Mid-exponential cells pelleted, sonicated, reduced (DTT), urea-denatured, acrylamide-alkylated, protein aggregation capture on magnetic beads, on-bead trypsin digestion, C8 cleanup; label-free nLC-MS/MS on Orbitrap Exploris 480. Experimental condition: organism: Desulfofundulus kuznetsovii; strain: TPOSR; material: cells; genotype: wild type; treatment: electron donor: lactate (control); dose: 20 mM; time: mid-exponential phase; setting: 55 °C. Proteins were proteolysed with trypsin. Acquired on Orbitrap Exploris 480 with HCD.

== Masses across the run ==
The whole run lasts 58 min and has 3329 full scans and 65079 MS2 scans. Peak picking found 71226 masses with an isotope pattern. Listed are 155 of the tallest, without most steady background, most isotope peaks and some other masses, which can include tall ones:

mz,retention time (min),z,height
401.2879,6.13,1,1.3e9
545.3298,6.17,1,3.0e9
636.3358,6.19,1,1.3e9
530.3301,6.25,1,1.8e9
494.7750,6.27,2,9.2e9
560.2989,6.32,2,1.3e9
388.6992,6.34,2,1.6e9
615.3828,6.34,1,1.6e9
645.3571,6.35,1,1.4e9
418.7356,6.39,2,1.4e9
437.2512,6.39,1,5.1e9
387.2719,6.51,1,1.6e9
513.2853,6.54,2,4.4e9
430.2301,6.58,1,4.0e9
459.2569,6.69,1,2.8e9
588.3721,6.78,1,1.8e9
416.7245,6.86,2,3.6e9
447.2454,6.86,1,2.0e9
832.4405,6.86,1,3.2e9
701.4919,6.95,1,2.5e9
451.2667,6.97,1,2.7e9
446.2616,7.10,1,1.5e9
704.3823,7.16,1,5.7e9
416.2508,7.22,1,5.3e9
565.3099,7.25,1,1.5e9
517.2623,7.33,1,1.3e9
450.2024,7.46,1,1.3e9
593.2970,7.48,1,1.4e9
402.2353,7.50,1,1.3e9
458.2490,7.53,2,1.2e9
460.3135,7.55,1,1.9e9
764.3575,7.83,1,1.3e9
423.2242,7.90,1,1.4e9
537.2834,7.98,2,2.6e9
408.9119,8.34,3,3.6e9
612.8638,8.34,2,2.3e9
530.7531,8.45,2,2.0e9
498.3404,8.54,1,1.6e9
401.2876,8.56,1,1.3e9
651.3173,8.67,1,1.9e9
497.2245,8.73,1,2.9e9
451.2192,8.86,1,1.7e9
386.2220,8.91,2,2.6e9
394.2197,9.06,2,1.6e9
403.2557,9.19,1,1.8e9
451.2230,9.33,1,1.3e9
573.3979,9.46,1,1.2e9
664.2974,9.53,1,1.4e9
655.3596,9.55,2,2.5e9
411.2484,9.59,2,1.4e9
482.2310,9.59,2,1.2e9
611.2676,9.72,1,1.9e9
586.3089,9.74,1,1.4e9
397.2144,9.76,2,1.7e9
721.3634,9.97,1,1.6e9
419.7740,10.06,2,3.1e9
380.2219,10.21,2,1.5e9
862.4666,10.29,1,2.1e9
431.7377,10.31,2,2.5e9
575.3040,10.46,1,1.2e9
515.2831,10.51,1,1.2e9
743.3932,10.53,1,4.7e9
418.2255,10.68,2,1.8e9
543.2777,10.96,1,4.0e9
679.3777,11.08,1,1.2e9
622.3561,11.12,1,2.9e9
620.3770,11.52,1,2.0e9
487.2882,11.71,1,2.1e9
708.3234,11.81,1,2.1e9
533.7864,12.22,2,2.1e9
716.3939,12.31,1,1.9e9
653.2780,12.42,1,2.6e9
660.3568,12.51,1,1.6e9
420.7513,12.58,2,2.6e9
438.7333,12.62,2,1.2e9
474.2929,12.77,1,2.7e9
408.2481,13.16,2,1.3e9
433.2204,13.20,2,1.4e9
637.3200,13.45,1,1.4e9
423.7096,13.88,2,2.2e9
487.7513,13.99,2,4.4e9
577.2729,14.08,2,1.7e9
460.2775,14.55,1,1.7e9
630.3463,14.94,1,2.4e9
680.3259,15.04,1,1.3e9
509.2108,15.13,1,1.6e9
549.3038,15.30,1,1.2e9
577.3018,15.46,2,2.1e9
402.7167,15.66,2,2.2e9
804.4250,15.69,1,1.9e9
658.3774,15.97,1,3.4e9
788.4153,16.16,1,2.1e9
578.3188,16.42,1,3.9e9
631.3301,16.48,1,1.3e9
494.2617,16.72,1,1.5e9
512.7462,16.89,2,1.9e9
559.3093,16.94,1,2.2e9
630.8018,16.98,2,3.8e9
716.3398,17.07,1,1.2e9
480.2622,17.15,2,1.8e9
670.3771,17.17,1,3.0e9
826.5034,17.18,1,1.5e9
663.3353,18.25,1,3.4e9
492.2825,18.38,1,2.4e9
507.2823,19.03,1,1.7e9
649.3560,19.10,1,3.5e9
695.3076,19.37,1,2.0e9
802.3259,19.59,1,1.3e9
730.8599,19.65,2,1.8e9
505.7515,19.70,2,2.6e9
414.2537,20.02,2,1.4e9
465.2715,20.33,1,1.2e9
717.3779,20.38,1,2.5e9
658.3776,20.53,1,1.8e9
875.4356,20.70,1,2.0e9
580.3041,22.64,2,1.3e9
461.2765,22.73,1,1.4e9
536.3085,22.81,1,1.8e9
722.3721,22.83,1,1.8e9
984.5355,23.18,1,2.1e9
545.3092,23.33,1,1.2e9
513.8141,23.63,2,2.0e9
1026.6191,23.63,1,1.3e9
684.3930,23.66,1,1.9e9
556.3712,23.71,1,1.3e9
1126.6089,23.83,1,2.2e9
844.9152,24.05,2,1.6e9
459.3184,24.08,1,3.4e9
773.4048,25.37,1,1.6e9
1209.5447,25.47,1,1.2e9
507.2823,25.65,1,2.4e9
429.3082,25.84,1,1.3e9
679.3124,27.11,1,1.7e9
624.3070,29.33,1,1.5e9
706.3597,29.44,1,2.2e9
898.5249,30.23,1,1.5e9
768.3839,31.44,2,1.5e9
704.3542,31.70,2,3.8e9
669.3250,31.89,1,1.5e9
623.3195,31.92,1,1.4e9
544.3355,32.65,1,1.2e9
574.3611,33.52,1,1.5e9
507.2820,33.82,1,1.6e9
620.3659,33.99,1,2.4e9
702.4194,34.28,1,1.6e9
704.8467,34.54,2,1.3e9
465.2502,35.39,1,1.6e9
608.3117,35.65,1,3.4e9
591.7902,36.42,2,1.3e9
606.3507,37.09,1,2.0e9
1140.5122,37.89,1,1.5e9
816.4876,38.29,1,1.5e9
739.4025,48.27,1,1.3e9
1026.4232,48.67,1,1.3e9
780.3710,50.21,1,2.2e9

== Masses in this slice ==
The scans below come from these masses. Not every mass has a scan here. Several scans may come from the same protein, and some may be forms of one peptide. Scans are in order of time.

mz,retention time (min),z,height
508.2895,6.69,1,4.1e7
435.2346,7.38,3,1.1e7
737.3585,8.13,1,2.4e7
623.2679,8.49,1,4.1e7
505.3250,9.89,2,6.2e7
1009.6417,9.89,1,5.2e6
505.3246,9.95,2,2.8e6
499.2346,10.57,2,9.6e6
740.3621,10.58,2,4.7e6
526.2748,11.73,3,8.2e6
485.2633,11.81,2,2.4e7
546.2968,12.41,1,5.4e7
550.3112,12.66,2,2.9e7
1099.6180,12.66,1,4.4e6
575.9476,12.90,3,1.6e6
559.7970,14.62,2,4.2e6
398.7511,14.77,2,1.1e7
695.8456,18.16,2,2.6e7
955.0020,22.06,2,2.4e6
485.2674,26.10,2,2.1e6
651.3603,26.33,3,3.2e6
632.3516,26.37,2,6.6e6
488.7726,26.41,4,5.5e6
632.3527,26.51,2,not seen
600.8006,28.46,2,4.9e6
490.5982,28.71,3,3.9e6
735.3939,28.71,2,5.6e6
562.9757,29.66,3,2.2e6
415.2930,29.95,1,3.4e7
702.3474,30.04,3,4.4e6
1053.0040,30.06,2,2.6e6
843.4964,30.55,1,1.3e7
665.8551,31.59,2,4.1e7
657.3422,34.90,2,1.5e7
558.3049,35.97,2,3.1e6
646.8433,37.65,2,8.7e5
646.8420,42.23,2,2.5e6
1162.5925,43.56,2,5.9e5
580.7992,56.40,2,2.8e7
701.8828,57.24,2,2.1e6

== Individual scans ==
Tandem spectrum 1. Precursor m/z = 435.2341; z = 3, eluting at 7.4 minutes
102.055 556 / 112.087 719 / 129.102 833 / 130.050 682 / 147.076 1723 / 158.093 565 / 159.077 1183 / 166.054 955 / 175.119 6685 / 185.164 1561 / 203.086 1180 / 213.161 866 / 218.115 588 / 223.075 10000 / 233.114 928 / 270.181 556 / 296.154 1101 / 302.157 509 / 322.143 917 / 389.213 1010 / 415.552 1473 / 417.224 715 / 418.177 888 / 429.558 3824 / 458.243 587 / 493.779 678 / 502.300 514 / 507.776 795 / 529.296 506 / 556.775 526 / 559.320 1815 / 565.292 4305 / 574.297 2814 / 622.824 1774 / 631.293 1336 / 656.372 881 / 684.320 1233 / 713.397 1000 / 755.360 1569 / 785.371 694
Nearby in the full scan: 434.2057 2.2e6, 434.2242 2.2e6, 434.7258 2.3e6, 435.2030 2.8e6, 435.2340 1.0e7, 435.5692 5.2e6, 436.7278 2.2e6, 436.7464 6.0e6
Putative peptide: RYDRGPGLVDR 99%
Source protein: Translation initiation factor IF-2 (infB, A0A1M6B4N7, Desulfofundulus thermosubterraneus)
Peak annotations:
- 175.119: y1
- 389.213: y3
- 502.300: y4
- 559.320: y5
- 656.372: y6
- 713.397: y7
- 574.297: y10 2+
- 296.154: b4 2+
- 458.243: b8 2+
- 507.776: b9 2+
- 565.292: b10 2+
- 158.093: y1-NH3
- 418.177: b3-NH3
- 631.293: b5-NH3
- 785.371: b7-NH3
- 556.775: b10-NH3 2+
- 429.558: precursor-NH3 3+
- 185.164: internal-LV-CO
- 213.161: internal-LV
- 270.181: internal-GLV
- 112.087: immonium R-NH3

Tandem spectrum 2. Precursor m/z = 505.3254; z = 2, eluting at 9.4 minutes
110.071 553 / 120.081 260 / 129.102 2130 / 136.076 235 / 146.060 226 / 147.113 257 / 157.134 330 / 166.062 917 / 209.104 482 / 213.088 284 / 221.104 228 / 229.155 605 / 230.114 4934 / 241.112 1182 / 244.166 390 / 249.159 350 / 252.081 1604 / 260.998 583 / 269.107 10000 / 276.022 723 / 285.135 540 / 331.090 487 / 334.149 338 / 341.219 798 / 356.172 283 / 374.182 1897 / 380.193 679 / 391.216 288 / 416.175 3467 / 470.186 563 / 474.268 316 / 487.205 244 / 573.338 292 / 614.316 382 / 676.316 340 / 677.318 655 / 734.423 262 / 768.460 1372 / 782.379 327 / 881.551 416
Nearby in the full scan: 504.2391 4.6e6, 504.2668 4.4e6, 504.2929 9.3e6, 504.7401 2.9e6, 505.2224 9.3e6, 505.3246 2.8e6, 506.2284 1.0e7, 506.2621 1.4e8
Putative peptide: KLLASGVPPK 85%
Source protein: DNA invertase (C3Y92_20130, A0A4P6HQJ4, Solidesulfovibrio carbinolicus)
Peak annotations:
- 147.113: y1
- 244.166: y2
- 341.219: y3
- 249.159: y5 2+
- 768.460: y8
- 881.551: y9
- 129.102: y1-H2O

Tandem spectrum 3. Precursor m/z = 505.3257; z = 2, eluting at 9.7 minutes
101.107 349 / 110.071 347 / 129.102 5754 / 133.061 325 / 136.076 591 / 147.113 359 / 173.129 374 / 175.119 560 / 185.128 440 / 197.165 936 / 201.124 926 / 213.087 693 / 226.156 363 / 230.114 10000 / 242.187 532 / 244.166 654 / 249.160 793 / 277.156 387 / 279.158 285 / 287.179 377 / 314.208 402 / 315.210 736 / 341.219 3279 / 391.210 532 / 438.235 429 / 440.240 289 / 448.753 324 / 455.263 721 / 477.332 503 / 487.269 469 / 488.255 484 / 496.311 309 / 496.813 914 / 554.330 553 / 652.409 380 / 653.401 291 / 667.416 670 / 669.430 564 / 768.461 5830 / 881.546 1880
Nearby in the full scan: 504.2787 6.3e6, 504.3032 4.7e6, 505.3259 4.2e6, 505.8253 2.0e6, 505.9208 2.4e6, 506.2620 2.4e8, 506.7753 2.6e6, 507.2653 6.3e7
Same precursor as scan 2 and at about the same time. The peaks in common include scan 2's y1, y2, y3, y5 2+, y8 and y9.
Putative peptide: KLLASGVPPK 90%
Source protein: DNA invertase (C3Y92_20130, A0A4P6HQJ4, Solidesulfovibrio carbinolicus)
Peak annotations:
- 147.113: y1
- 244.166: y2
- 341.219: y3
- 249.160: y5 2+
- 768.461: y8
- 881.546: y9
- 242.187: b2
- 669.430: b7
- 129.102: y1-H2O
- 226.156: y2-H2O
- 652.409: b7-NH3
- 101.107: a1
- 496.813: precursor-NH3 2+

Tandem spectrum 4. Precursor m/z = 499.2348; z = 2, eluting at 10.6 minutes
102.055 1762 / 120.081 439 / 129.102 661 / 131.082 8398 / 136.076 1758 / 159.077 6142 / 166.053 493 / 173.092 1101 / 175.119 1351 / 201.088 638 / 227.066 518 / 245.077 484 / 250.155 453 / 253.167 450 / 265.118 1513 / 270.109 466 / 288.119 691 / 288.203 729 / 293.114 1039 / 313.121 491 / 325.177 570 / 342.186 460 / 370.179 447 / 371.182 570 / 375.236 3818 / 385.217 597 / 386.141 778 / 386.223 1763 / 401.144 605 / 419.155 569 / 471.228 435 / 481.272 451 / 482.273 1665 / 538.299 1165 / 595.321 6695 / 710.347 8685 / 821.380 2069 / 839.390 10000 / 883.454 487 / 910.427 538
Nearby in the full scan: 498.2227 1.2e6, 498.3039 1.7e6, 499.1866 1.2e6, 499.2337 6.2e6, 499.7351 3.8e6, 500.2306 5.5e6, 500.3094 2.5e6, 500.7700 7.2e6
Putative peptide: SAEDGYSIR 99%
Source protein: Transcriptional repressor NrdR (nrdR, A0A1M6CEH2, Desulfofundulus thermosubterraneus)
Peak annotations:
- 175.119: y1
- 288.203: y2
- 375.236: y3
- 538.299: y4
- 595.321: y5
- 710.347: y6
- 839.390: y7
- 910.427: y8
- 159.077: b2
- 288.119: b3
- 821.380: y7-H2O
- 270.109: b3-H2O
- 131.082: a2
- 173.092: internal-AE-CO
- 201.088: internal-AE
- 227.066: internal-ED-H2O
- 245.077: internal-ED
- 102.055: immonium E
- 136.076: immonium Y

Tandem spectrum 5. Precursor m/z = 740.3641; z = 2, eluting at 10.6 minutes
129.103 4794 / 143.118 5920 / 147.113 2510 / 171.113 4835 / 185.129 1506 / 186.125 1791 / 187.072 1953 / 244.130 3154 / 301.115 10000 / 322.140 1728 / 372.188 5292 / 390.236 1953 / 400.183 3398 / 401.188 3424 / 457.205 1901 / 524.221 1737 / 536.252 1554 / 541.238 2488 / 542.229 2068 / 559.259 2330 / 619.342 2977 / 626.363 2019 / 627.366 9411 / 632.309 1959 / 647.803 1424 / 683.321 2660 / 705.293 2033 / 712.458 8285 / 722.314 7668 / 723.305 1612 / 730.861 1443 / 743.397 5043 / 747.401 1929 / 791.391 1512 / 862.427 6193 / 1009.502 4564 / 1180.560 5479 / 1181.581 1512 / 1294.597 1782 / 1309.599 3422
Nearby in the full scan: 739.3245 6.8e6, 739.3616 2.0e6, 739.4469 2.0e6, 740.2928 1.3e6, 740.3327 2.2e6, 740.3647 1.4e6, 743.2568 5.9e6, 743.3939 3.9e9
Putative peptide: AVEGNFDQTQSGVK 90%
Source protein: Threonine synthase (SAMN02745219_00187, A0A1M6ALV0, Desulfofundulus thermosubterraneus)
Peak annotations:
- 147.113: y1
- 390.236: y4
- 619.342: y6
- 747.401: y7
- 862.427: y8
- 1009.502: y9
- 1180.560: y11
- 1309.599: y12
- 171.113: b2
- 129.103: y1-H2O
- 143.118: a2
- 244.130: internal-SGV
- 301.115: internal-EGN
- 372.188: internal-QSGV
- 400.183: internal-VEGN

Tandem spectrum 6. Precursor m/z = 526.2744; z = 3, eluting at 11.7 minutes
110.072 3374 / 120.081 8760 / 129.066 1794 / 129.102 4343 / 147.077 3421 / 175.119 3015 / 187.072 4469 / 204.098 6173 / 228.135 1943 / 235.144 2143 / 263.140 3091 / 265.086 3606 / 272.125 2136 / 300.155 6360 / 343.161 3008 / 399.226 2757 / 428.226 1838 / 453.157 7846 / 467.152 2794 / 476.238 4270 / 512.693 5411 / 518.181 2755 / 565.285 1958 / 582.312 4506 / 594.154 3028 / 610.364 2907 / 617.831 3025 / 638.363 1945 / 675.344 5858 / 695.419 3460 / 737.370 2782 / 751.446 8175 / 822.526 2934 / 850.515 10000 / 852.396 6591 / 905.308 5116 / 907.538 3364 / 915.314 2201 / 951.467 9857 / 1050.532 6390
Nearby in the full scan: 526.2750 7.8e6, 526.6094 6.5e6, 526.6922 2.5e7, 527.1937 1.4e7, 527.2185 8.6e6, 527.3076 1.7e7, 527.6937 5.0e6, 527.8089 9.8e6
Putative peptide: AGVDAIVVDTAHGHSK 99%
Source protein: Inosine-5'-monophosphate dehydrogenase (guaB, A0A1M6CIL3, Desulfofundulus thermosubterraneus)
Peak annotations:
- 428.226: y4
- 565.285: y5
- 737.370: y7
- 852.396: y8
- 951.467: y9
- 476.238: y9 2+
- 1050.532: y10
- 582.312: y11 2+
- 617.831: y12 2+
- 675.344: y13 2+
- 129.066: b2
- 228.135: b3
- 343.161: b4
- 129.102: y1-H2O
- 272.125: internal-GVD
- 300.155: internal-DAI
- 399.226: internal-VDAI
- 110.072: immonium H

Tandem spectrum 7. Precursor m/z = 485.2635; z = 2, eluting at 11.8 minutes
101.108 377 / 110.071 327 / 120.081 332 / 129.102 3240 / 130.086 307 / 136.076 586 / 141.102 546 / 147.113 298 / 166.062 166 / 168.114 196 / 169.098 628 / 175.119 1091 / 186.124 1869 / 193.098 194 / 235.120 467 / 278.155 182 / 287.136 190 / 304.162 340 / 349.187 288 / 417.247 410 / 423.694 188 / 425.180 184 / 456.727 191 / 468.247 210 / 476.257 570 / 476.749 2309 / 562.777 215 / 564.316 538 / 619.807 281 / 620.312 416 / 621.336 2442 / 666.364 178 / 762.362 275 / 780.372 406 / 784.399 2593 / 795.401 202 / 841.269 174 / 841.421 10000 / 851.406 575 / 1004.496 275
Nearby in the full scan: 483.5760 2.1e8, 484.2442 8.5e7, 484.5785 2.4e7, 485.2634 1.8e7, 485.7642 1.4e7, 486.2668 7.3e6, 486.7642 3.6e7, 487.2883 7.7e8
Putative peptide: KGYGFIER 99%
Source protein: Cold-shock protein (GFC01_09890, A0A6N7IR58, Desulfofundulus thermobenzoicus)
Peak annotations:
- 175.119: y1
- 304.162: y2
- 417.247: y3
- 564.316: y4
- 621.336: y5
- 784.399: y6
- 841.421: y7
- 186.124: b2
- 349.187: b3
- 666.364: b6
- 795.401: b7
- 287.136: y2-NH3
- 168.114: b2-H2O
- 169.098: b2-NH3
- 101.108: a1
- 476.257: precursor-H2O 2+
- 476.749: precursor-NH3 2+
- 425.180: internal-GYGF
- 120.081: immonium F
- 136.076: immonium Y

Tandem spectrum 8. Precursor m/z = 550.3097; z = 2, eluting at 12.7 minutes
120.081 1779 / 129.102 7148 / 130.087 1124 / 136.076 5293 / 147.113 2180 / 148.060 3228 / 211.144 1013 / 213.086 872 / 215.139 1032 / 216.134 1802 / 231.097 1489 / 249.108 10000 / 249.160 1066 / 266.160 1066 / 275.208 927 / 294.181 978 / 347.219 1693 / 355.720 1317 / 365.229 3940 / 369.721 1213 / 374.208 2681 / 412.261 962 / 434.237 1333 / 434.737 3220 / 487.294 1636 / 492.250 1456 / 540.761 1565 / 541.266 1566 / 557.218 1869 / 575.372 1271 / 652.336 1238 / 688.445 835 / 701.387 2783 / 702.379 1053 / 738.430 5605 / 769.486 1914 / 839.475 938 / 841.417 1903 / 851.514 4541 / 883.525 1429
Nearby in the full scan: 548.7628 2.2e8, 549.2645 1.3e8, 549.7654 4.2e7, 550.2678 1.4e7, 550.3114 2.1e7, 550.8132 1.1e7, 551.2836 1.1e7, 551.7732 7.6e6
Putative peptide: KHVPIYITE 99%
Source protein: Small ribosomal subunit protein uS19 (rpsS, A0A1M4YYX0, Desulfofundulus australicus)
Peak annotations:
- 148.060: y1
- 249.108: y2
- 266.160: b2
- 365.229: b3
- 575.372: b5
- 738.430: b6
- 369.721: b6 2+
- 851.514: b7
- 231.097: y2-H2O
- 347.219: b3-H2O
- 211.144: internal-PI
- 215.139: internal-IT
- 374.208: internal-PIY
- 487.294: internal-PIYI
- 136.076: immonium Y

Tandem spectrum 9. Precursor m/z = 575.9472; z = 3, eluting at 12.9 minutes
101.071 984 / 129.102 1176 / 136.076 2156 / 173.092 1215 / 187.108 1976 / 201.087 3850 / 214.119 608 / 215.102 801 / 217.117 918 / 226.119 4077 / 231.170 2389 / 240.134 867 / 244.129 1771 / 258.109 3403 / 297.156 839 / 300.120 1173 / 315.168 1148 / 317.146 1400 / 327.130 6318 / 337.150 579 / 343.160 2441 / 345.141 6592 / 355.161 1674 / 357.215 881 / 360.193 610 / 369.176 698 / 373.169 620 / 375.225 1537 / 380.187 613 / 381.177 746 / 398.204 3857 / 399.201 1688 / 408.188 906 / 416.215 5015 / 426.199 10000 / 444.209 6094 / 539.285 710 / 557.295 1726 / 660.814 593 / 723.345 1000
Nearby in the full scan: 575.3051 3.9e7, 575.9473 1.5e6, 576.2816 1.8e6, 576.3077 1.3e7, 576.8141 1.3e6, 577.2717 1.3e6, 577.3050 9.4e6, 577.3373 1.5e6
Putative peptide: YNKPSQDGLYEHFK 60%
Source protein: 4-hydroxy-tetrahydrodipicolinate synthase (dapA, A0A1M6B6J5, Desulfofundulus thermosubterraneus), if the peptide is right
Peak annotations:
- 723.345: y5
- 660.814: y11 2+
- 129.102: y1-H2O
- 408.188: b7-H2O 2+
- 101.071: immonium Q
- 136.076: immonium Y

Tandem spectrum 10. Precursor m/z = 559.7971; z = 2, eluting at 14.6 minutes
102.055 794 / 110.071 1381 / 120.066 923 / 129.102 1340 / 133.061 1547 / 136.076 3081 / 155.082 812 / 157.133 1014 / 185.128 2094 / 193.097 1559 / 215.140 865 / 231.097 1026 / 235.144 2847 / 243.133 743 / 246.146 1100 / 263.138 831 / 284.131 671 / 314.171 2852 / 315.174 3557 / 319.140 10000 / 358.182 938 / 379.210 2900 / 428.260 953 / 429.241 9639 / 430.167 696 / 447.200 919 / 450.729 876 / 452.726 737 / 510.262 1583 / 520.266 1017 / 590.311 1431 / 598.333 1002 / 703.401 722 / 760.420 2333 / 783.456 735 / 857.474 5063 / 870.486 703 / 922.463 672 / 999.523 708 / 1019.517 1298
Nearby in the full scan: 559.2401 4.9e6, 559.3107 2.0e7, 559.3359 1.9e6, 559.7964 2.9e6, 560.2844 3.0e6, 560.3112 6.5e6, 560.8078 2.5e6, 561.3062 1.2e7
Putative peptide: VPYRGPLSET 99%
Source protein: Inosine-5'-monophosphate dehydrogenase (guaB, A0A1M6CIL3, Desulfofundulus thermosubterraneus)
Peak annotations:
- 120.066: y1
- 922.463: y8
- 1019.517: y9
- 510.262: y9 2+
- 783.456: b7
- 870.486: b8
- 999.523: b9
- 102.055: y1-H2O
- 231.097: y2-H2O
- 452.726: y8-H2O 2+
- 136.076: immonium Y

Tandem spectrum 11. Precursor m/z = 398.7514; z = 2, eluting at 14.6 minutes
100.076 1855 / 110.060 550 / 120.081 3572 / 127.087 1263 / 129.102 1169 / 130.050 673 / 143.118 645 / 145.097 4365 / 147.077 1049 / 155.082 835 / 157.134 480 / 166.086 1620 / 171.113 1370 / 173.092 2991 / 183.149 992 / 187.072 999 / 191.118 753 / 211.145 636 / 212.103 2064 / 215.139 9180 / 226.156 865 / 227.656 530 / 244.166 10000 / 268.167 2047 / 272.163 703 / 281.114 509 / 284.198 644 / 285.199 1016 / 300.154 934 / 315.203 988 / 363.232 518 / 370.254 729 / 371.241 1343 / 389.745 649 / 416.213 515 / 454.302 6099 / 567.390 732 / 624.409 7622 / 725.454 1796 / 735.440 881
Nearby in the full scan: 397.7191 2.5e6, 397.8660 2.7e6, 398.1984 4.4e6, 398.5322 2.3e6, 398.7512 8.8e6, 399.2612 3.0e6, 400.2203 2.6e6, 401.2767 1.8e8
Putative peptide: ATGLPIPK 85%
Source protein: Threonine synthase (SAMN02745219_00187, A0A1M6ALV0, Desulfofundulus thermosubterraneus)
Peak annotations:
- 244.166: y2
- 454.302: y4
- 227.656: y4 2+
- 567.390: y5
- 284.198: y5 2+
- 624.409: y6
- 725.454: y7
- 363.232: y7 2+
- 173.092: b2
- 129.102: y1-H2O
- 226.156: y2-H2O
- 155.082: b2-H2O
- 212.103: b3-H2O
- 145.097: a2
- 389.745: precursor-H2O 2+
- 143.118: internal-GL-CO
- 171.113: internal-GL
- 183.149: internal-LP-CO
- 211.145: internal-LP
- 268.167: internal-GLP
- 272.163: internal-TGL

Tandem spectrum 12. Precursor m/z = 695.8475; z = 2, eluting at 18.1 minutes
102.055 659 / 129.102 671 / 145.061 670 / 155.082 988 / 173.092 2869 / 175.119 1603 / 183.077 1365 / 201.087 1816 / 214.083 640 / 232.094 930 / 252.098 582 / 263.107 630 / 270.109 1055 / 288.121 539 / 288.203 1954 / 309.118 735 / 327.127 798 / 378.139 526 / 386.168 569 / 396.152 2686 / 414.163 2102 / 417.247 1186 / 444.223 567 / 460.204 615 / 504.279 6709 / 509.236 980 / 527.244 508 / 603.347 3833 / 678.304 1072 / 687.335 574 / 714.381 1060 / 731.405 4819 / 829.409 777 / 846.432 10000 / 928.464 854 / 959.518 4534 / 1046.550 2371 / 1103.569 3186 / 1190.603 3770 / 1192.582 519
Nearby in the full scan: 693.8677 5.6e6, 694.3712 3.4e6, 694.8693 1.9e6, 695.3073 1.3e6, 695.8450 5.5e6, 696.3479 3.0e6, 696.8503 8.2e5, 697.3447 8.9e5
Putative peptide: EASGSLDQVSELR 99%
Source protein: 4-hydroxy-tetrahydrodipicolinate synthase (dapA, A0A1M6B6J5, Desulfofundulus thermosubterraneus)
Peak annotations:
- 175.119: y1
- 288.203: y2
- 417.247: y3
- 504.279: y4
- 603.347: y5
- 731.405: y6
- 846.432: y7
- 959.518: y8
- 1046.550: y9
- 1103.569: y10
- 1190.603: y11
- 201.087: b2
- 288.121: b3
- 714.381: y6-NH3
- 829.409: y7-NH3
- 183.077: b2-H2O
- 270.109: b3-H2O
- 327.127: b4-H2O
- 414.163: b5-H2O
- 527.244: b6-H2O
- 102.055: a1
- 173.092: a2
- 687.335: precursor-NH3 2+
- 145.061: internal-SG
- 214.083: internal-SGS-H2O
- 232.094: internal-SGS

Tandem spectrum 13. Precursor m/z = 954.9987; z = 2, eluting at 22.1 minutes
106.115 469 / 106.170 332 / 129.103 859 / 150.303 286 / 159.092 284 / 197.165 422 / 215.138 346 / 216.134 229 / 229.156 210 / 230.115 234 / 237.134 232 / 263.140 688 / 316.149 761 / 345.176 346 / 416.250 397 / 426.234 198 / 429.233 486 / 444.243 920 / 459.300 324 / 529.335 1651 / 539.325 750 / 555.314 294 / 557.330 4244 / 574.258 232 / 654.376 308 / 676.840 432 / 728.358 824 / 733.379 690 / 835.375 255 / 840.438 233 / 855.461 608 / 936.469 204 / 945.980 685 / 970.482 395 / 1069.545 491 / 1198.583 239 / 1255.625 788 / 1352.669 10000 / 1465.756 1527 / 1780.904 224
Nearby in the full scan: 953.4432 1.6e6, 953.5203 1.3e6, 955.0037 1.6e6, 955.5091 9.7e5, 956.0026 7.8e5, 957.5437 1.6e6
Putative peptide: KSEVLPGEVDTTTYLTR 99%
Source protein: a variant or close relative of Inosine-5'-monophosphate dehydrogenase (guaB, A0A1M6CIL3, Desulfofundulus thermosubterraneus)
Peak annotations:
- 855.461: y7
- 970.482: y8
- 1069.545: y9
- 1198.583: y10
- 1255.625: y11
- 1352.669: y12
- 676.840: y12 2+
- 1465.756: y13
- 733.379: y13 2+
- 1780.904: y16
- 216.134: b2
- 345.176: b3
- 444.243: b4
- 557.330: b5
- 654.376: b6
- 840.438: b8
- 426.234: b4-H2O
- 539.325: b5-H2O
- 416.250: a4
- 529.335: a5
- 945.980: precursor-H2O 2+
- 215.138: internal-LT
- 316.149: internal-SEV
- 429.233: internal-SEVL

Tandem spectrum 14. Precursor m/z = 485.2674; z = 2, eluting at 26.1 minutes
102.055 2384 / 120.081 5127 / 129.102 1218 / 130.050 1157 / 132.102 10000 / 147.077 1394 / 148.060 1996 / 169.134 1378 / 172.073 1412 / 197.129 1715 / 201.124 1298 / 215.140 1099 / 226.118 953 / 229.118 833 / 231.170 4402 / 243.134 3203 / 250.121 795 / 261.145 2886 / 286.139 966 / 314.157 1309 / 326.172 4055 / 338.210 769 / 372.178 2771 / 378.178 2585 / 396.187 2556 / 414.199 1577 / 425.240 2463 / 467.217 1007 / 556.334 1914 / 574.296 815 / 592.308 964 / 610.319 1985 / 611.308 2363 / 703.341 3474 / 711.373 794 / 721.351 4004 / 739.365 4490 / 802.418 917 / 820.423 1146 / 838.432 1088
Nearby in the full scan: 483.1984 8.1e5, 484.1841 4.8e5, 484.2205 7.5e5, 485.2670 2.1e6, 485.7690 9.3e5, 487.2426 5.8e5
Putative peptide: AGPSTPVEVL 99%
Source protein: Translation initiation factor IF-2 (infB, A0A1M6B4N7, Desulfofundulus thermosubterraneus)
Peak annotations:
- 132.102: y1
- 231.170: y2
- 556.334: y5
- 226.118: b3
- 414.199: b5
- 610.319: b7
- 739.365: b8
- 838.432: b9
- 396.187: b5-H2O
- 592.308: b7-H2O
- 721.351: b8-H2O
- 820.423: b9-H2O
- 169.134: internal-PV-CO
- 197.129: internal-PV
- 201.124: internal-VE-CO
- 229.118: internal-VE
- 286.139: internal-PST
- 326.172: internal-PVE
- 425.240: internal-PVEV
- 611.308: internal-PSTPVE
- 102.055: immonium E

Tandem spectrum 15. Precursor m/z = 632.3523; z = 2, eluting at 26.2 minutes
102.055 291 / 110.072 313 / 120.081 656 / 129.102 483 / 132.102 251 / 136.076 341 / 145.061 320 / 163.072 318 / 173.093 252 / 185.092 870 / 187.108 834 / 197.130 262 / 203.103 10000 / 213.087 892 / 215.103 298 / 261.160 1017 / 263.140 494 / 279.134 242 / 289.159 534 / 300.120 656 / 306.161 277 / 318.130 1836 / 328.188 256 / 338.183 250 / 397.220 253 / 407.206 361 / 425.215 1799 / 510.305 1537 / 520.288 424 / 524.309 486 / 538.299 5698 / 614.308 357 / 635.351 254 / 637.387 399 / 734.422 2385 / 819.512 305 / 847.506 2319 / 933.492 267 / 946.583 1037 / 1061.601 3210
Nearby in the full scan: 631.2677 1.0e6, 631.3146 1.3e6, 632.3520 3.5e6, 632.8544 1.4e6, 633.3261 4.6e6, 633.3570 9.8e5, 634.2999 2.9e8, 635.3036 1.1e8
Putative peptide: SLSHLPVIVDPS 99%
Source protein: 3-deoxy-7-phosphoheptulonate synthase (aroF, A0A6N7IQC8, Desulfofundulus thermobenzoicus)
Peak annotations:
- 203.103: y2
- 318.130: y3
- 425.215: b4
- 538.299: b5
- 635.351: b6
- 734.422: b7
- 847.506: b8
- 1061.601: b10
- 185.092: y2-H2O
- 300.120: y3-H2O
- 407.206: b4-H2O
- 520.288: b5-H2O
- 397.220: a4
- 510.305: a5
- 819.512: a8
- 187.108: internal-VD-CO
- 197.130: internal-PV
- 213.087: internal-DP
- 215.103: internal-VD
- 328.188: internal-IVD
- 338.183: internal-LSH
- 524.309: internal-PVIVD
- 110.072: immonium H

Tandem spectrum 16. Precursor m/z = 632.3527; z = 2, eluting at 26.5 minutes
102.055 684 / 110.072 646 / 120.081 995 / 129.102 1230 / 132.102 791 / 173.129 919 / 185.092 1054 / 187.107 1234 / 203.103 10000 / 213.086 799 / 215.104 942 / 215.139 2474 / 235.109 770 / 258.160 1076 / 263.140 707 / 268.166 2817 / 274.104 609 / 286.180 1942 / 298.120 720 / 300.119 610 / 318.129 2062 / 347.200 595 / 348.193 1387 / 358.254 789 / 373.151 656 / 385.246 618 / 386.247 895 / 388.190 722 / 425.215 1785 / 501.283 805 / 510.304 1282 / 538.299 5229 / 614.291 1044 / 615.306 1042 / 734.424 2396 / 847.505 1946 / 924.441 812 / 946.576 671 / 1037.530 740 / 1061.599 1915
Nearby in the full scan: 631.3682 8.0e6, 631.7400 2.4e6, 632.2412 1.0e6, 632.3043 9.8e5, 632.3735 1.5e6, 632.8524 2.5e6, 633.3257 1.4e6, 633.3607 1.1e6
Same precursor as scan 15 and at about the same time. Recurring here: that scan's b4, b5, b7, b8, b10, y2 and y3.
Putative peptide: SLSHLPVIVDPS 99%
Source protein: 3-deoxy-7-phosphoheptulonate synthase (aroF, A0A6N7IQC8, Desulfofundulus thermobenzoicus)
Peak annotations:
- 203.103: y2
- 318.129: y3
- 425.215: b4
- 538.299: b5
- 734.424: b7
- 847.505: b8
- 946.576: b9
- 1061.599: b10
- 185.092: y2-H2O
- 300.119: y3-H2O
- 173.129: a2
- 510.304: a5
- 187.107: internal-VD-CO
- 213.086: internal-DP
- 215.104: internal-VD
- 110.072: immonium H

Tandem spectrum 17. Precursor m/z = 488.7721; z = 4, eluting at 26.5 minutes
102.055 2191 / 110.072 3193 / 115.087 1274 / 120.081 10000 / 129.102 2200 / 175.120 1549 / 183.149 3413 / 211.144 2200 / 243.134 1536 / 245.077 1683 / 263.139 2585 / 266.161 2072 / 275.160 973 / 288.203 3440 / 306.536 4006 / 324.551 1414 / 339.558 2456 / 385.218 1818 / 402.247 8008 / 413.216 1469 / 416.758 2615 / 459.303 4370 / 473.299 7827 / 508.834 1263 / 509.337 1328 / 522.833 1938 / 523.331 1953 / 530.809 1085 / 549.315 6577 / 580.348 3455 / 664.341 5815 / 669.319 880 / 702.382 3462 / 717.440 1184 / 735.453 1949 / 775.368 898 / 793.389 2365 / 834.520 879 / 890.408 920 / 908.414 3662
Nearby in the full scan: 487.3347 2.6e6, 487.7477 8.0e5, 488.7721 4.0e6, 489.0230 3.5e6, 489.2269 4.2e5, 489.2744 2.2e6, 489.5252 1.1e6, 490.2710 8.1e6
Putative peptide: HKVEKLPIVDEDFNLR 99%
Source protein: Inosine-5'-monophosphate dehydrogenase (guaB, A0A1M6CIL3, Desulfofundulus thermosubterraneus)
Peak annotations:
- 175.120: y1
- 288.203: y2
- 402.247: y3
- 549.315: y4
- 275.160: y4 2+
- 664.341: y5
- 793.389: y6
- 908.414: y7
- 266.161: b2
- 735.453: b6
- 416.758: b7 2+
- 473.299: b8 2+
- 522.833: b9 2+
- 580.348: b10 2+
- 702.382: b12 2+
- 385.218: y3-NH3
- 775.368: y6-H2O
- 890.408: y7-H2O
- 717.440: b6-H2O
- 183.149: internal-LP-CO
- 211.144: internal-LP
- 245.077: internal-DE
- 102.055: immonium E
- 110.072: immonium H
- 120.081: immonium F
- 523.331: b9 2+ iso1

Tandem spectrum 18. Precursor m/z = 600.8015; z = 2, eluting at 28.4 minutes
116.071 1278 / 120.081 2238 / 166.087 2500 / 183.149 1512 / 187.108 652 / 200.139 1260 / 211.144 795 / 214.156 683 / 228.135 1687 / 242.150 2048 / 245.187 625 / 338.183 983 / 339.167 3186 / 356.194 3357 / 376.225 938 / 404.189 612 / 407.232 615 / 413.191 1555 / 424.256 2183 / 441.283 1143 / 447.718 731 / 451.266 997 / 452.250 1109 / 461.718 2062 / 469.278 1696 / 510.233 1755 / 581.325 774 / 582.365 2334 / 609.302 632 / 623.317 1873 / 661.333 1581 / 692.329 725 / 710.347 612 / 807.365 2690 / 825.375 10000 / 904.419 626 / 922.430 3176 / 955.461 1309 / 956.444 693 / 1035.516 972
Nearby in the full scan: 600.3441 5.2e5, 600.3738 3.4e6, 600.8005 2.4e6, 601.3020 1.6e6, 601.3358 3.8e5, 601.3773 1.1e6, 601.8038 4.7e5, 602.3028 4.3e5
Putative peptide: SEHGVISDPIF 99%
Source protein: Inosine-5'-monophosphate dehydrogenase (guaB, A0A1M6CIL3, Desulfofundulus thermosubterraneus)
Peak annotations:
- 166.087: y1
- 376.225: y3
- 510.233: b5
- 623.317: b6
- 710.347: b7
- 825.375: b8
- 413.191: b8 2+
- 922.430: b9
- 461.718: b9 2+
- 1035.516: b10
- 807.365: b8-H2O
- 404.189: b8-H2O 2+
- 904.419: b9-H2O
- 183.149: internal-PI-CO
- 211.144: internal-PI
- 120.081: immonium F

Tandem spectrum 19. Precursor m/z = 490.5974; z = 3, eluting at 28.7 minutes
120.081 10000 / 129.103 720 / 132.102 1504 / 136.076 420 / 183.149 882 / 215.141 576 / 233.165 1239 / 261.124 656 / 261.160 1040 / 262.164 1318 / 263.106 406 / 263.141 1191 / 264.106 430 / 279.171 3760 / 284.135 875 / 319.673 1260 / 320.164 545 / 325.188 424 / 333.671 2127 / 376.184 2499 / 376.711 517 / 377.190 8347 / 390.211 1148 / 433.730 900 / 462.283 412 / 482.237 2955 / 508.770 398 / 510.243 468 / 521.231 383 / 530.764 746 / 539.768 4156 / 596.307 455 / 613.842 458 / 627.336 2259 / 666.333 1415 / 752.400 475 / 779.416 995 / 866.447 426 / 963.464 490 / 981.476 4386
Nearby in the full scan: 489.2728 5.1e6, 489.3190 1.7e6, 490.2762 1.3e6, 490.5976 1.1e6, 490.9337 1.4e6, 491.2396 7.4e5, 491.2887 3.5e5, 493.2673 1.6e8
Putative peptide: RSEHGVISDPIFL 99%
Source protein: Inosine-5'-monophosphate dehydrogenase (guaB, A0A1M6CIL3, Desulfofundulus thermosubterraneus)
Peak annotations:
- 132.102: y1
- 279.171: y2
- 510.243: b4
- 284.135: b5 2+
- 666.333: b6
- 333.671: b6 2+
- 779.416: b7
- 390.211: b7 2+
- 866.447: b8
- 433.730: b8 2+
- 981.476: b9
- 539.768: b10 2+
- 596.307: b11 2+
- 261.160: y2-H2O
- 963.464: b9-H2O
- 482.237: b9-H2O 2+
- 530.764: b10-H2O 2+
- 120.081: immonium F

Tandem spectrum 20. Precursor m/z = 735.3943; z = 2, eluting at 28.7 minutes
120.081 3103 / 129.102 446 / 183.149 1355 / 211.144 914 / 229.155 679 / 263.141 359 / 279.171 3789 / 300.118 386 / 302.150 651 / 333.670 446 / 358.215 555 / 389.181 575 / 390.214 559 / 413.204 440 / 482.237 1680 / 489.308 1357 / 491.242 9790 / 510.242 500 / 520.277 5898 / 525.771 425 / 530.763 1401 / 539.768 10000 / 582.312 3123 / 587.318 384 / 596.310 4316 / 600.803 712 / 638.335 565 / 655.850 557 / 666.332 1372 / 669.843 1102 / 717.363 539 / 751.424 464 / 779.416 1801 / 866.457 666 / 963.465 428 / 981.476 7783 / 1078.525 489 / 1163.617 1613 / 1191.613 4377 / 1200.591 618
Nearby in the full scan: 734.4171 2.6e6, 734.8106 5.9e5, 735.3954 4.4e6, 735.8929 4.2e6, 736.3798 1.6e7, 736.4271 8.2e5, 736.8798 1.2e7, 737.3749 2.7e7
Same neutral mass as scan 19, at another charge and at about the same time. Shared peaks include scan 19's b6 2+, b7, b7 2+, b8, b9, b10 2+, b11 2+ and y2.
Putative peptide: RSEHGVISDPIFL 99%
Source protein: Inosine-5'-monophosphate dehydrogenase (guaB, A0A1M6CIL3, Desulfofundulus thermosubterraneus)
Peak annotations:
- 279.171: y2
- 489.308: y4
- 510.242: b4
- 666.332: b6
- 333.670: b6 2+
- 779.416: b7
- 390.214: b7 2+
- 866.457: b8
- 981.476: b9
- 491.242: b9 2+
- 1078.525: b10
- 539.768: b10 2+
- 1191.613: b11
- 596.310: b11 2+
- 669.843: b12 2+
- 963.465: b9-H2O
- 482.237: b9-H2O 2+
- 530.763: b10-H2O 2+
- 638.335: a6
- 751.424: a7
- 1163.617: a11
- 183.149: internal-PI-CO
- 211.144: internal-PI
- 300.118: internal-SDP
- 358.215: internal-PIF
- 413.204: internal-ISDP
- 120.081: immonium F

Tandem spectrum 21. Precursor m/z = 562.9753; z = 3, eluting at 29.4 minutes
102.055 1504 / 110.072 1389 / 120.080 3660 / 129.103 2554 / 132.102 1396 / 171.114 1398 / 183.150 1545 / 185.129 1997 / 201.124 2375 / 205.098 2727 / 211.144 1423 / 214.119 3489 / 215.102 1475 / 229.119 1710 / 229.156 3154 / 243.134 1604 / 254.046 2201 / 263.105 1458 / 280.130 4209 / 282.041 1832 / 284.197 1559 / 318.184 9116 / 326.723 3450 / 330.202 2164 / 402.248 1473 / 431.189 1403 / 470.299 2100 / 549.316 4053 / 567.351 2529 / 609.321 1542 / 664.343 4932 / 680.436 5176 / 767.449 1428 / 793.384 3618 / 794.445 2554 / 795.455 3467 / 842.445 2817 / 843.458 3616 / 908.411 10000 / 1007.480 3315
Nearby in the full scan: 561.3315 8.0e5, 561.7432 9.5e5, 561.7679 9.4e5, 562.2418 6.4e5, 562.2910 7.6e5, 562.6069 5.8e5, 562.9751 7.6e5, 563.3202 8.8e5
Compared with scan 17, this peptide measures about 265.16 Da lighter. Shared peaks include that scan's y3, y4, y5, y6 and y7. Moved by the same mass: scan 17's b6 to 470.299 (b4 here).
Putative peptide: VEKLPIVDEDFNLR 99%
Source protein: Inosine-5'-monophosphate dehydrogenase (guaB, A0A1M6CIL3, Desulfofundulus thermosubterraneus)
Peak annotations:
- 402.248: y3
- 549.316: y4
- 664.343: y5
- 793.384: y6
- 908.411: y7
- 1007.480: y8
- 229.119: b2
- 470.299: b4
- 567.351: b5
- 680.436: b6
- 201.124: a2
- 183.150: internal-LP-CO
- 211.144: internal-LP
- 215.102: internal-VD
- 263.105: internal-DF
- 102.055: immonium E
- 120.080: immonium F

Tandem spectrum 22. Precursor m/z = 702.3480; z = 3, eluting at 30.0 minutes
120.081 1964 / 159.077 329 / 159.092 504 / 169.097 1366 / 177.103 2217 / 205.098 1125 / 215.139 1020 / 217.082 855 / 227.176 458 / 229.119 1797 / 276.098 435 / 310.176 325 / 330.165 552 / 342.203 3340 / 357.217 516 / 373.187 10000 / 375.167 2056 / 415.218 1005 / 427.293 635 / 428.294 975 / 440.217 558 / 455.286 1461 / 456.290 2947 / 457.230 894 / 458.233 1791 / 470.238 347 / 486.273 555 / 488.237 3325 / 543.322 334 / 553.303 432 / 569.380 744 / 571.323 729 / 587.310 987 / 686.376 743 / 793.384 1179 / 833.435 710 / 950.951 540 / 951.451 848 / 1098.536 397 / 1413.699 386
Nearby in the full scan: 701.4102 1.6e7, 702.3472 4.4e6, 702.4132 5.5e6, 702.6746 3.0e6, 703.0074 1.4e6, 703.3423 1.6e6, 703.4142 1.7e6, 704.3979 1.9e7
Putative peptide: GFSEVPHAGDQFFVVPDEK 85%
Source protein: Translation initiation factor IF-2 (infB, A0A1M6B4N7, Desulfofundulus thermosubterraneus)
Peak annotations:
- 488.237: y4
- 587.310: y5
- 686.376: y6
- 833.435: y7
- 793.384: y14 2+
- 950.951: y17 2+
- 205.098: b2
- 177.103: a2
- 120.081: immonium F
- 951.451: y17 2+ iso1

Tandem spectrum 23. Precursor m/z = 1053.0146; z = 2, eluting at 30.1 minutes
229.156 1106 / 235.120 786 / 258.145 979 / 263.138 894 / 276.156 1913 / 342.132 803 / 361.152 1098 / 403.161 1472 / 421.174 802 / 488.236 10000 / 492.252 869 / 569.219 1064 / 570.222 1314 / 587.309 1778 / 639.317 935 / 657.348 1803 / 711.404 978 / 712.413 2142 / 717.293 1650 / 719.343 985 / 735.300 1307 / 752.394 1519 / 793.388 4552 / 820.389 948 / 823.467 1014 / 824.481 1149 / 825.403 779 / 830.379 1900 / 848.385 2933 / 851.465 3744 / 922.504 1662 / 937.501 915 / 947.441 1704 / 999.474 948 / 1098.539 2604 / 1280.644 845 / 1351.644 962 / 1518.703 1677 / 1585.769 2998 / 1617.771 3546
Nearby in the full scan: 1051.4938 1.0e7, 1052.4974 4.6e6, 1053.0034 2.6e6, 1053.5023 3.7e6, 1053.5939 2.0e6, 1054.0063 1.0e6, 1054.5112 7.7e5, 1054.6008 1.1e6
Same neutral mass as scan 22, at another charge and at about the same time. The peaks in common include that scan's y4, y5 and y14 2+.
Putative peptide: GFSEVPHAGDQFFVVPDEK 90%
Source protein: Translation initiation factor IF-2 (infB, A0A1M6B4N7, Desulfofundulus thermosubterraneus)
Peak annotations:
- 276.156: y2
- 488.236: y4
- 587.309: y5
- 1351.644: y12
- 1585.769: y14
- 793.388: y14 2+
- 421.174: b4
- 1518.703: b14
- 1617.771: b15
- 258.145: y2-H2O
- 403.161: b4-H2O
- 235.120: internal-PH
- 342.132: internal-PDE

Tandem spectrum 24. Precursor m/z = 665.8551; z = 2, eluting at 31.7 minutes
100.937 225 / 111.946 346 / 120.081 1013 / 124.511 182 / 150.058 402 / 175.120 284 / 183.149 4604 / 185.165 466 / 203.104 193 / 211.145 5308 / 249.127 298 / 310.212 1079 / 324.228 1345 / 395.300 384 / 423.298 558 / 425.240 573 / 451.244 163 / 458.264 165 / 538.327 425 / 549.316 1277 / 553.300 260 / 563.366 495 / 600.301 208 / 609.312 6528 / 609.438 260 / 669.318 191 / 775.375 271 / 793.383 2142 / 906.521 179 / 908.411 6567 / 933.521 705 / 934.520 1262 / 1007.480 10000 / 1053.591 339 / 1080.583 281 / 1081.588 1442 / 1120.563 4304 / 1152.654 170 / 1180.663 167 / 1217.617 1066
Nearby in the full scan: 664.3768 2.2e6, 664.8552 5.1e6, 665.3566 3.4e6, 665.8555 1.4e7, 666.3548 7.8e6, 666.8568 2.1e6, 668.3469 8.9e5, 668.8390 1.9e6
Compared with scan 21, this peptide measures about 356.21 Da lighter. Shared peaks include that scan's y4, y6, y7 and y8. Shifted by that mass: that scan's b5 to 211.145 (b2 here), b6 to 324.228 (b3 here).
Putative peptide: LPIVDEDFNLR 99%
Source protein: Inosine-5'-monophosphate dehydrogenase (guaB, A0A1M6CIL3, Desulfofundulus thermosubterraneus)
Peak annotations:
- 175.120: y1
- 549.316: y4
- 793.383: y6
- 908.411: y7
- 1007.480: y8
- 1120.563: y9
- 1217.617: y10
- 609.312: y10 2+
- 211.145: b2
- 324.228: b3
- 423.298: b4
- 538.327: b5
- 775.375: y6-H2O
- 600.301: y10-H2O 2+
- 183.149: a2
- 395.300: a4
- 310.212: internal-PIV
- 425.240: internal-PIVD
- 120.081: immonium F

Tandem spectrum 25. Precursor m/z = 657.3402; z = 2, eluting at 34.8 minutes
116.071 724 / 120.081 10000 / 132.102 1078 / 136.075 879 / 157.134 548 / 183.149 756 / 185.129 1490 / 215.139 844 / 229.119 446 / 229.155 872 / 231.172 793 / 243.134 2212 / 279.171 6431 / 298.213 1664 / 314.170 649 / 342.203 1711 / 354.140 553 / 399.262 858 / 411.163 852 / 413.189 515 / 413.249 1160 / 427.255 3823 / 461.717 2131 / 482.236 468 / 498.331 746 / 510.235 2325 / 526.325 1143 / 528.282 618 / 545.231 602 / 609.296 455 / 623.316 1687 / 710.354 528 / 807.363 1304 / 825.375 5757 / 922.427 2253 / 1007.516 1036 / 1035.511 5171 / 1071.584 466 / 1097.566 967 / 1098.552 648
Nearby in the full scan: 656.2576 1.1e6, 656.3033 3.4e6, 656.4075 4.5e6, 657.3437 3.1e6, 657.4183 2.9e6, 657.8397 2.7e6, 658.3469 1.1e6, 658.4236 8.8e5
Relative to scan 18, this peptide measures about 113.08 Da heavier. Shared peaks include scan 18's b5, b6, b7, b8, b8 2+, b9, b9 2+ and b10. Moved by the same mass: scan 18's y1 to 279.171 (y2 here).
Putative peptide: SEHGVISDPIFL 99%
Source protein: Inosine-5'-monophosphate dehydrogenase (guaB, A0A1M6CIL3, Desulfofundulus thermosubterraneus)
Peak annotations:
- 132.102: y1
- 279.171: y2
- 354.140: b3
- 411.163: b4
- 510.235: b5
- 623.316: b6
- 710.354: b7
- 825.375: b8
- 413.189: b8 2+
- 922.427: b9
- 461.717: b9 2+
- 1035.511: b10
- 807.363: b8-H2O
- 482.236: a5
- 1007.516: a10
- 120.081: immonium F

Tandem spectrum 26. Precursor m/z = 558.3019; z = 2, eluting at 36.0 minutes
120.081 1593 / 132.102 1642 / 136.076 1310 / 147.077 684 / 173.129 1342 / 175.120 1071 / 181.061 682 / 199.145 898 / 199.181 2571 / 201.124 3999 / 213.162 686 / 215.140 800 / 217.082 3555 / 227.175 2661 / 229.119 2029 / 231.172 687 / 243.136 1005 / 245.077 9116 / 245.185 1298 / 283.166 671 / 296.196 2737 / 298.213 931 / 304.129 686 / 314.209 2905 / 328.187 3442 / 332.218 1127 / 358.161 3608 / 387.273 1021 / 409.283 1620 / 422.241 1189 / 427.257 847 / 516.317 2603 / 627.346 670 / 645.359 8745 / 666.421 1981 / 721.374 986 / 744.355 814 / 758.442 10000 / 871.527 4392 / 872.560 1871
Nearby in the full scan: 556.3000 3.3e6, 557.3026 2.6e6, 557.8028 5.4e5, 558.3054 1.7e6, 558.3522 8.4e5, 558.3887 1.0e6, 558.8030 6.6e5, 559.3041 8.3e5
Putative peptide: DELLEELVR 99%
Source protein: UPF0297 protein SAMN02745219_02281 (SAMN02745219_02281, A0A1M6ICZ7, Desulfofundulus thermosubterraneus)
Peak annotations:
- 175.120: y1
- 387.273: y3
- 516.317: y4
- 645.359: y5
- 758.442: y6
- 871.527: y7
- 245.077: b2
- 358.161: b3
- 627.346: y5-H2O
- 217.082: a2
- 199.181: internal-LL-CO
- 213.162: internal-LV
- 215.140: internal-EL-CO
- 227.175: internal-LL
- 243.136: internal-EL

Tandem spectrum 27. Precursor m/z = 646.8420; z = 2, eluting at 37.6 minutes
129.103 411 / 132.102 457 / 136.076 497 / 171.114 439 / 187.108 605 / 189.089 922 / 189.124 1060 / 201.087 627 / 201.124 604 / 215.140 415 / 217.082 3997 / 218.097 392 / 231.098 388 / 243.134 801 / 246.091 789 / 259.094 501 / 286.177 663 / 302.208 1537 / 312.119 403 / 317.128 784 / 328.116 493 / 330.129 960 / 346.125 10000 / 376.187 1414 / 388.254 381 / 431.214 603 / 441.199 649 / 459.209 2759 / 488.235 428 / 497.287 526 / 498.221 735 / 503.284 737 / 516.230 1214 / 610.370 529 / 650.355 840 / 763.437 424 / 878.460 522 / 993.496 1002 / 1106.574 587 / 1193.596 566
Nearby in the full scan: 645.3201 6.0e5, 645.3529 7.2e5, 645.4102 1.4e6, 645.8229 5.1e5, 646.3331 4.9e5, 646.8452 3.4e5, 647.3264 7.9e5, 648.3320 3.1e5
Putative peptide: VSLDDLFN[+0.9840]QIK 90% / VSLDDLFNQ[+0.9840]IK 5%
Source protein: Translation initiation factor IF-2 (infB, A0A1M6B4N7, Desulfofundulus thermosubterraneus)
Peak annotations, taking the likeliest candidate:
- 388.254: y3
- 503.284: y4
- 650.355: y5
- 763.437: y6
- 878.460: y7
- 993.496: y8
- 1106.574: y9
- 1193.596: y10
- 187.108: b2
- 129.103: y1-H2O
- 431.214: y7-NH3 2+
- 488.235: y8-H2O 2+

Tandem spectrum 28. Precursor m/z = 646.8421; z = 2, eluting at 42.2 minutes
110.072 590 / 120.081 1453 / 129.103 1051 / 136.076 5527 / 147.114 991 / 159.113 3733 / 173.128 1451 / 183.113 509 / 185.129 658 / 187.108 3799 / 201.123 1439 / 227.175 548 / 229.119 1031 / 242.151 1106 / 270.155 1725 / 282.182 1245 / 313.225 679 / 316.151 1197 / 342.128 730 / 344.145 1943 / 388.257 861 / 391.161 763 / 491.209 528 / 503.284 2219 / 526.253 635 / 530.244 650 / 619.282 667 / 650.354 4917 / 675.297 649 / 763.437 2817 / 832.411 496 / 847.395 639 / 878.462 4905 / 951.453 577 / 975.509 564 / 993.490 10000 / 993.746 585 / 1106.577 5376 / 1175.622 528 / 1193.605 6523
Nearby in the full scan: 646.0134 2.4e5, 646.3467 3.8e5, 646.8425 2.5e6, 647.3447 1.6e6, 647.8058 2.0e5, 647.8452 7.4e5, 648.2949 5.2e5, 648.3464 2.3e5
Same precursor as scan 27, but 5 min later. Shared peaks include scan 27's y3, y4, y5, y6, y7, y8, y9 and y10.
Putative peptide: VSLDDLFN[+0.9840]QIK 98%
Source protein: Translation initiation factor IF-2 (infB, A0A1M6B4N7, Desulfofundulus thermosubterraneus)
Peak annotations:
- 147.114: y1
- 388.257: y3
- 503.284: y4
- 650.354: y5
- 763.437: y6
- 878.462: y7
- 993.490: y8
- 1106.577: y9
- 1193.605: y10
- 187.108: b2
- 530.244: b5
- 129.103: y1-H2O
- 282.182: b3-H2O
- 159.113: a2
- 173.128: internal-SL-CO
- 183.113: internal-SL-H2O
- 201.123: internal-SL
- 229.119: internal-LD
- 242.151: internal-QI
- 316.151: internal-SLD
- 344.145: internal-LDD
- 391.161: internal-FN[+0.9840]Q
- 120.081: immonium F

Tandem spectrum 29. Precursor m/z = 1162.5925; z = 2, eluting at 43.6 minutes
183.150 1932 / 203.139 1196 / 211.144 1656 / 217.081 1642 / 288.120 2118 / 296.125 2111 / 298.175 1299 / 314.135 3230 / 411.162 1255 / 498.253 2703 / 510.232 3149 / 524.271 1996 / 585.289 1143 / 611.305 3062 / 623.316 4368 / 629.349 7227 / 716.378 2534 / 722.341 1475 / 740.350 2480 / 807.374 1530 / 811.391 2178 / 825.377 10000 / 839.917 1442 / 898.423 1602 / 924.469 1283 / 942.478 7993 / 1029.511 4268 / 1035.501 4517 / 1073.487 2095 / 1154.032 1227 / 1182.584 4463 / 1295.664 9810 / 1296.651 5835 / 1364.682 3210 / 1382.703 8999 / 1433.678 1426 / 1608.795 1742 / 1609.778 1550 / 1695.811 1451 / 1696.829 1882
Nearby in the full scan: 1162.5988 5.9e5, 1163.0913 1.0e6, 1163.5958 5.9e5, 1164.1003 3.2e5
Against scan 25, this peptide measures about 1010.50 Da heavier. Recurring here: scan 25's b4, b5, b6, b8 and b10.
Putative peptide: SEHGVISDPIFLSPESPISEAL 99%
Source protein: Inosine-5'-monophosphate dehydrogenase (guaB, A0A1M6CIL3, Desulfofundulus thermosubterraneus)
Peak annotations:
- 203.139: y2
- 629.349: y6
- 716.378: y7
- 942.478: y9
- 1029.511: y10
- 217.081: b2
- 411.162: b4
- 510.232: b5
- 623.316: b6
- 825.377: b8
- 1035.501: b10
- 1182.584: b11
- 1295.664: b12
- 1382.703: b13
- 1608.795: b15
- 1695.811: b16
- 924.469: y9-H2O
- 807.374: b8-H2O
- 1364.682: b13-H2O
- 183.150: internal-PI-CO
- 211.144: internal-PI
- 288.120: internal-SEA
- 296.125: internal-SPE-H2O
- 298.175: internal-LSP
- 314.135: internal-SPE
- 498.253: internal-PISEA
- 524.271: internal-PESPI
- 611.305: internal-PESPIS
- 1696.829: b16 iso1

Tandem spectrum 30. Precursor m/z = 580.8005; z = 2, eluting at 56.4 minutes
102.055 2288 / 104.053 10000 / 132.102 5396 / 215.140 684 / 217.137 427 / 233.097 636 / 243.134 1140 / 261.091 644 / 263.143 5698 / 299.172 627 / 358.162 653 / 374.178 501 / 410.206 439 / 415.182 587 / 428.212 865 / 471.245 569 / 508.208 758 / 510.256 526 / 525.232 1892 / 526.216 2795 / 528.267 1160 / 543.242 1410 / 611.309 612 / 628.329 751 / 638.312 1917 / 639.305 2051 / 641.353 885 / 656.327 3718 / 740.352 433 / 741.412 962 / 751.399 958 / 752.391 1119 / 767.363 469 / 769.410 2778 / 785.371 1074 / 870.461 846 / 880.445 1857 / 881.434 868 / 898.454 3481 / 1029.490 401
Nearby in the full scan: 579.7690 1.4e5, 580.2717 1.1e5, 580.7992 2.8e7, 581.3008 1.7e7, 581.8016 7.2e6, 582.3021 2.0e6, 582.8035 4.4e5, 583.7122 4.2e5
Putative peptide: QGLEDLLEMI 80% / QGIEDLLEMI 20%
Source protein: Translation initiation factor IF-2 (infB, A0A1M6B4N7, Desulfofundulus thermosubterraneus)
Peak annotations, taking the likeliest candidate:
- 132.102: y1
- 263.143: y2
- 299.172: b3
- 428.212: b4
- 543.242: b5
- 656.327: b6
- 769.410: b7
- 898.454: b8
- 1029.490: b9
- 374.178: y3-H2O
- 410.206: b4-H2O
- 525.232: b5-H2O
- 526.216: b5-NH3
- 638.312: b6-H2O
- 639.305: b6-NH3
- 751.399: b7-H2O
- 880.445: b8-H2O
- 881.434: b8-NH3
- 628.329: a6
- 741.412: a7
- 870.461: a8
- 215.140: internal-LE-CO
- 233.097: internal-EM-CO
- 243.134: internal-LE
- 261.091: internal-EM
- 358.162: internal-LED
- 415.182: internal-GLED
- 471.245: internal-LEDL
- 102.055: immonium E
- 104.053: immonium M

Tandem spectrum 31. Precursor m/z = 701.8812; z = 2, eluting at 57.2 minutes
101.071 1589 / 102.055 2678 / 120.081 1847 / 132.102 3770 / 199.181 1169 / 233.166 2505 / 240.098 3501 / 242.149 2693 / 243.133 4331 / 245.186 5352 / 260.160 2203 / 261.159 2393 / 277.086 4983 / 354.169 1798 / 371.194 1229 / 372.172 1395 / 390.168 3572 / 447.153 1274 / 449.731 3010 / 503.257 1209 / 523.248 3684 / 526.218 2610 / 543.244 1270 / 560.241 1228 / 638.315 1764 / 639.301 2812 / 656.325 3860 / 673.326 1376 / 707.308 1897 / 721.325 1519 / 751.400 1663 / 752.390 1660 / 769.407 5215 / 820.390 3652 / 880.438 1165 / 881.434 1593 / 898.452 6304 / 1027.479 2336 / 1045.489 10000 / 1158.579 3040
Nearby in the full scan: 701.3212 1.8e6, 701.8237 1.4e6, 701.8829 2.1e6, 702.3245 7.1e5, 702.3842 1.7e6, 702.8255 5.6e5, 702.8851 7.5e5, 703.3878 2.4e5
Putative peptide: QGLEDLLEM[+15.9949]ILL 80% / QGIEDLLEM[+15.9949]ILL 20%
Source protein: Translation initiation factor IF-2 (infB, A0A1M6B4N7, Desulfofundulus thermosubterraneus)
Peak annotations, taking the likeliest candidate:
- 132.102: y1
- 245.186: y2
- 543.244: b5
- 656.325: b6
- 769.407: b7
- 898.452: b8
- 1045.489: b9
- 1158.579: b10
- 526.218: b5-NH3
- 638.315: b6-H2O
- 639.301: b6-NH3
- 751.400: b7-H2O
- 752.390: b7-NH3
- 880.438: b8-H2O
- 881.434: b8-NH3
- 1027.479: b9-H2O
- 101.071: a1
- 243.133: internal-LE
- 277.086: internal-EM[+15.9949]
- 390.168: internal-LEM[+15.9949]
- 503.257: internal-LLEM[+15.9949]
- 102.055: immonium E

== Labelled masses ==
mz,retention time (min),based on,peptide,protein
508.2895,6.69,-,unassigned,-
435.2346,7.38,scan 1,RYDRGPGLVDR,infB
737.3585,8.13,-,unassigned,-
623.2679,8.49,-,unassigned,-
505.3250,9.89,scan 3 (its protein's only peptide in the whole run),KLLASGVPPK,DNA invertase (A0A4P6HQJ4) (rests on one peptide)
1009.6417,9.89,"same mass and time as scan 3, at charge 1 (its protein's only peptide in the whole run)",KLLASGVPPK,DNA invertase (A0A4P6HQJ4) (rests on one peptide)
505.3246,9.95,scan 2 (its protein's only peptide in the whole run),KLLASGVPPK,DNA invertase (A0A4P6HQJ4) (rests on one peptide)
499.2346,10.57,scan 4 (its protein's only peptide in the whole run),SAEDGYSIR,nrdR (rests on one peptide)
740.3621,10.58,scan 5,AVEGNFDQTQSGVK,Threonine synthase (A0A1M6ALV0)
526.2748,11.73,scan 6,AGVDAIVVDTAHGHSK,guaB
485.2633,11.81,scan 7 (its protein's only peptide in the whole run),KGYGFIER,Cold-shock protein (A0A6N7IR58) (rests on one peptide)
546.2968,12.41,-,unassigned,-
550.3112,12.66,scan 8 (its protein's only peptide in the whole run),KHVPIYITE,rpsS (rests on one peptide)
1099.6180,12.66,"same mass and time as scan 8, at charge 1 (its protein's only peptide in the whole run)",KHVPIYITE,rpsS (rests on one peptide)
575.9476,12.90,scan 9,YNKPSQDGLYEHFK (uncertain),"dapA, if the peptide is right"
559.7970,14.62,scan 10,VPYRGPLSET,guaB
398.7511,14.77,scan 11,ATGLPIPK,Threonine synthase (A0A1M6ALV0)
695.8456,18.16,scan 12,EASGSLDQVSELR,dapA
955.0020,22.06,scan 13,KSEVLPGEVDTTTYLTR,a variant or close relative of guaB
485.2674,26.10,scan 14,AGPSTPVEVL,infB
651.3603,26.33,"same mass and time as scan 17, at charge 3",HKVEKLPIVDEDFNLR,guaB
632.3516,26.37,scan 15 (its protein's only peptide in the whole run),SLSHLPVIVDPS,aroF (rests on one peptide)
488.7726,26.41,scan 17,HKVEKLPIVDEDFNLR,guaB
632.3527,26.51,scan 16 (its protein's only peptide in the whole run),SLSHLPVIVDPS,aroF (rests on one peptide)
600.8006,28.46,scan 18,SEHGVISDPIF,guaB
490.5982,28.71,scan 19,RSEHGVISDPIFL,guaB
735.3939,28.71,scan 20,RSEHGVISDPIFL,guaB
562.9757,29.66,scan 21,VEKLPIVDEDFNLR,guaB
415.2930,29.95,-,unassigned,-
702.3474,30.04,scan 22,GFSEVPHAGDQFFVVPDEK,infB
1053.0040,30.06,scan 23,GFSEVPHAGDQFFVVPDEK,infB
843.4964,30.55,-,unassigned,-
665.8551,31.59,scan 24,LPIVDEDFNLR,guaB
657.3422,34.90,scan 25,SEHGVISDPIFL,guaB
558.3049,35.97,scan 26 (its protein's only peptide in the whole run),DELLEELVR,UPF0297 protein SAMN02745219_02281 (A0A1M6ICZ7) (rests on one peptide)
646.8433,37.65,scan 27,VSLDDLFN[+0.9840]QIK (site uncertain),infB
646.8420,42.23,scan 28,VSLDDLFN[+0.9840]QIK,infB
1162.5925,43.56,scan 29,SEHGVISDPIFLSPESPISEAL,guaB
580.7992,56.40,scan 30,QGLEDLLEMI (I or L uncertain),infB
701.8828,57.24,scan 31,QGLEDLLEM[+15.9949]ILL (I or L uncertain),infB

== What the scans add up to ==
- Scans 1, 14, 22, 23, 27, 28, 30 and 31: 6 peptides of Translation initiation factor IF-2 (infB, A0A1M6B4N7, Desulfofundulus thermosubterraneus). These scans cover residues 104-114, 499-510, 580-608 and 633-643 of its 851 residues.
- Scans 5 and 11: 2 peptides of Threonine synthase (SAMN02745219_00187, A0A1M6ALV0, Desulfofundulus thermosubterraneus). These scans cover residues 192-205 and 461-468 of its 501 residues.
- Scans 6, 10, 13, 17, 18, 19, 20, 21, 24, 25 and 29: 10 peptides of Inosine-5'-monophosphate dehydrogenase (guaB, A0A1M6CIL3, Desulfofundulus thermosubterraneus) or of its close relatives.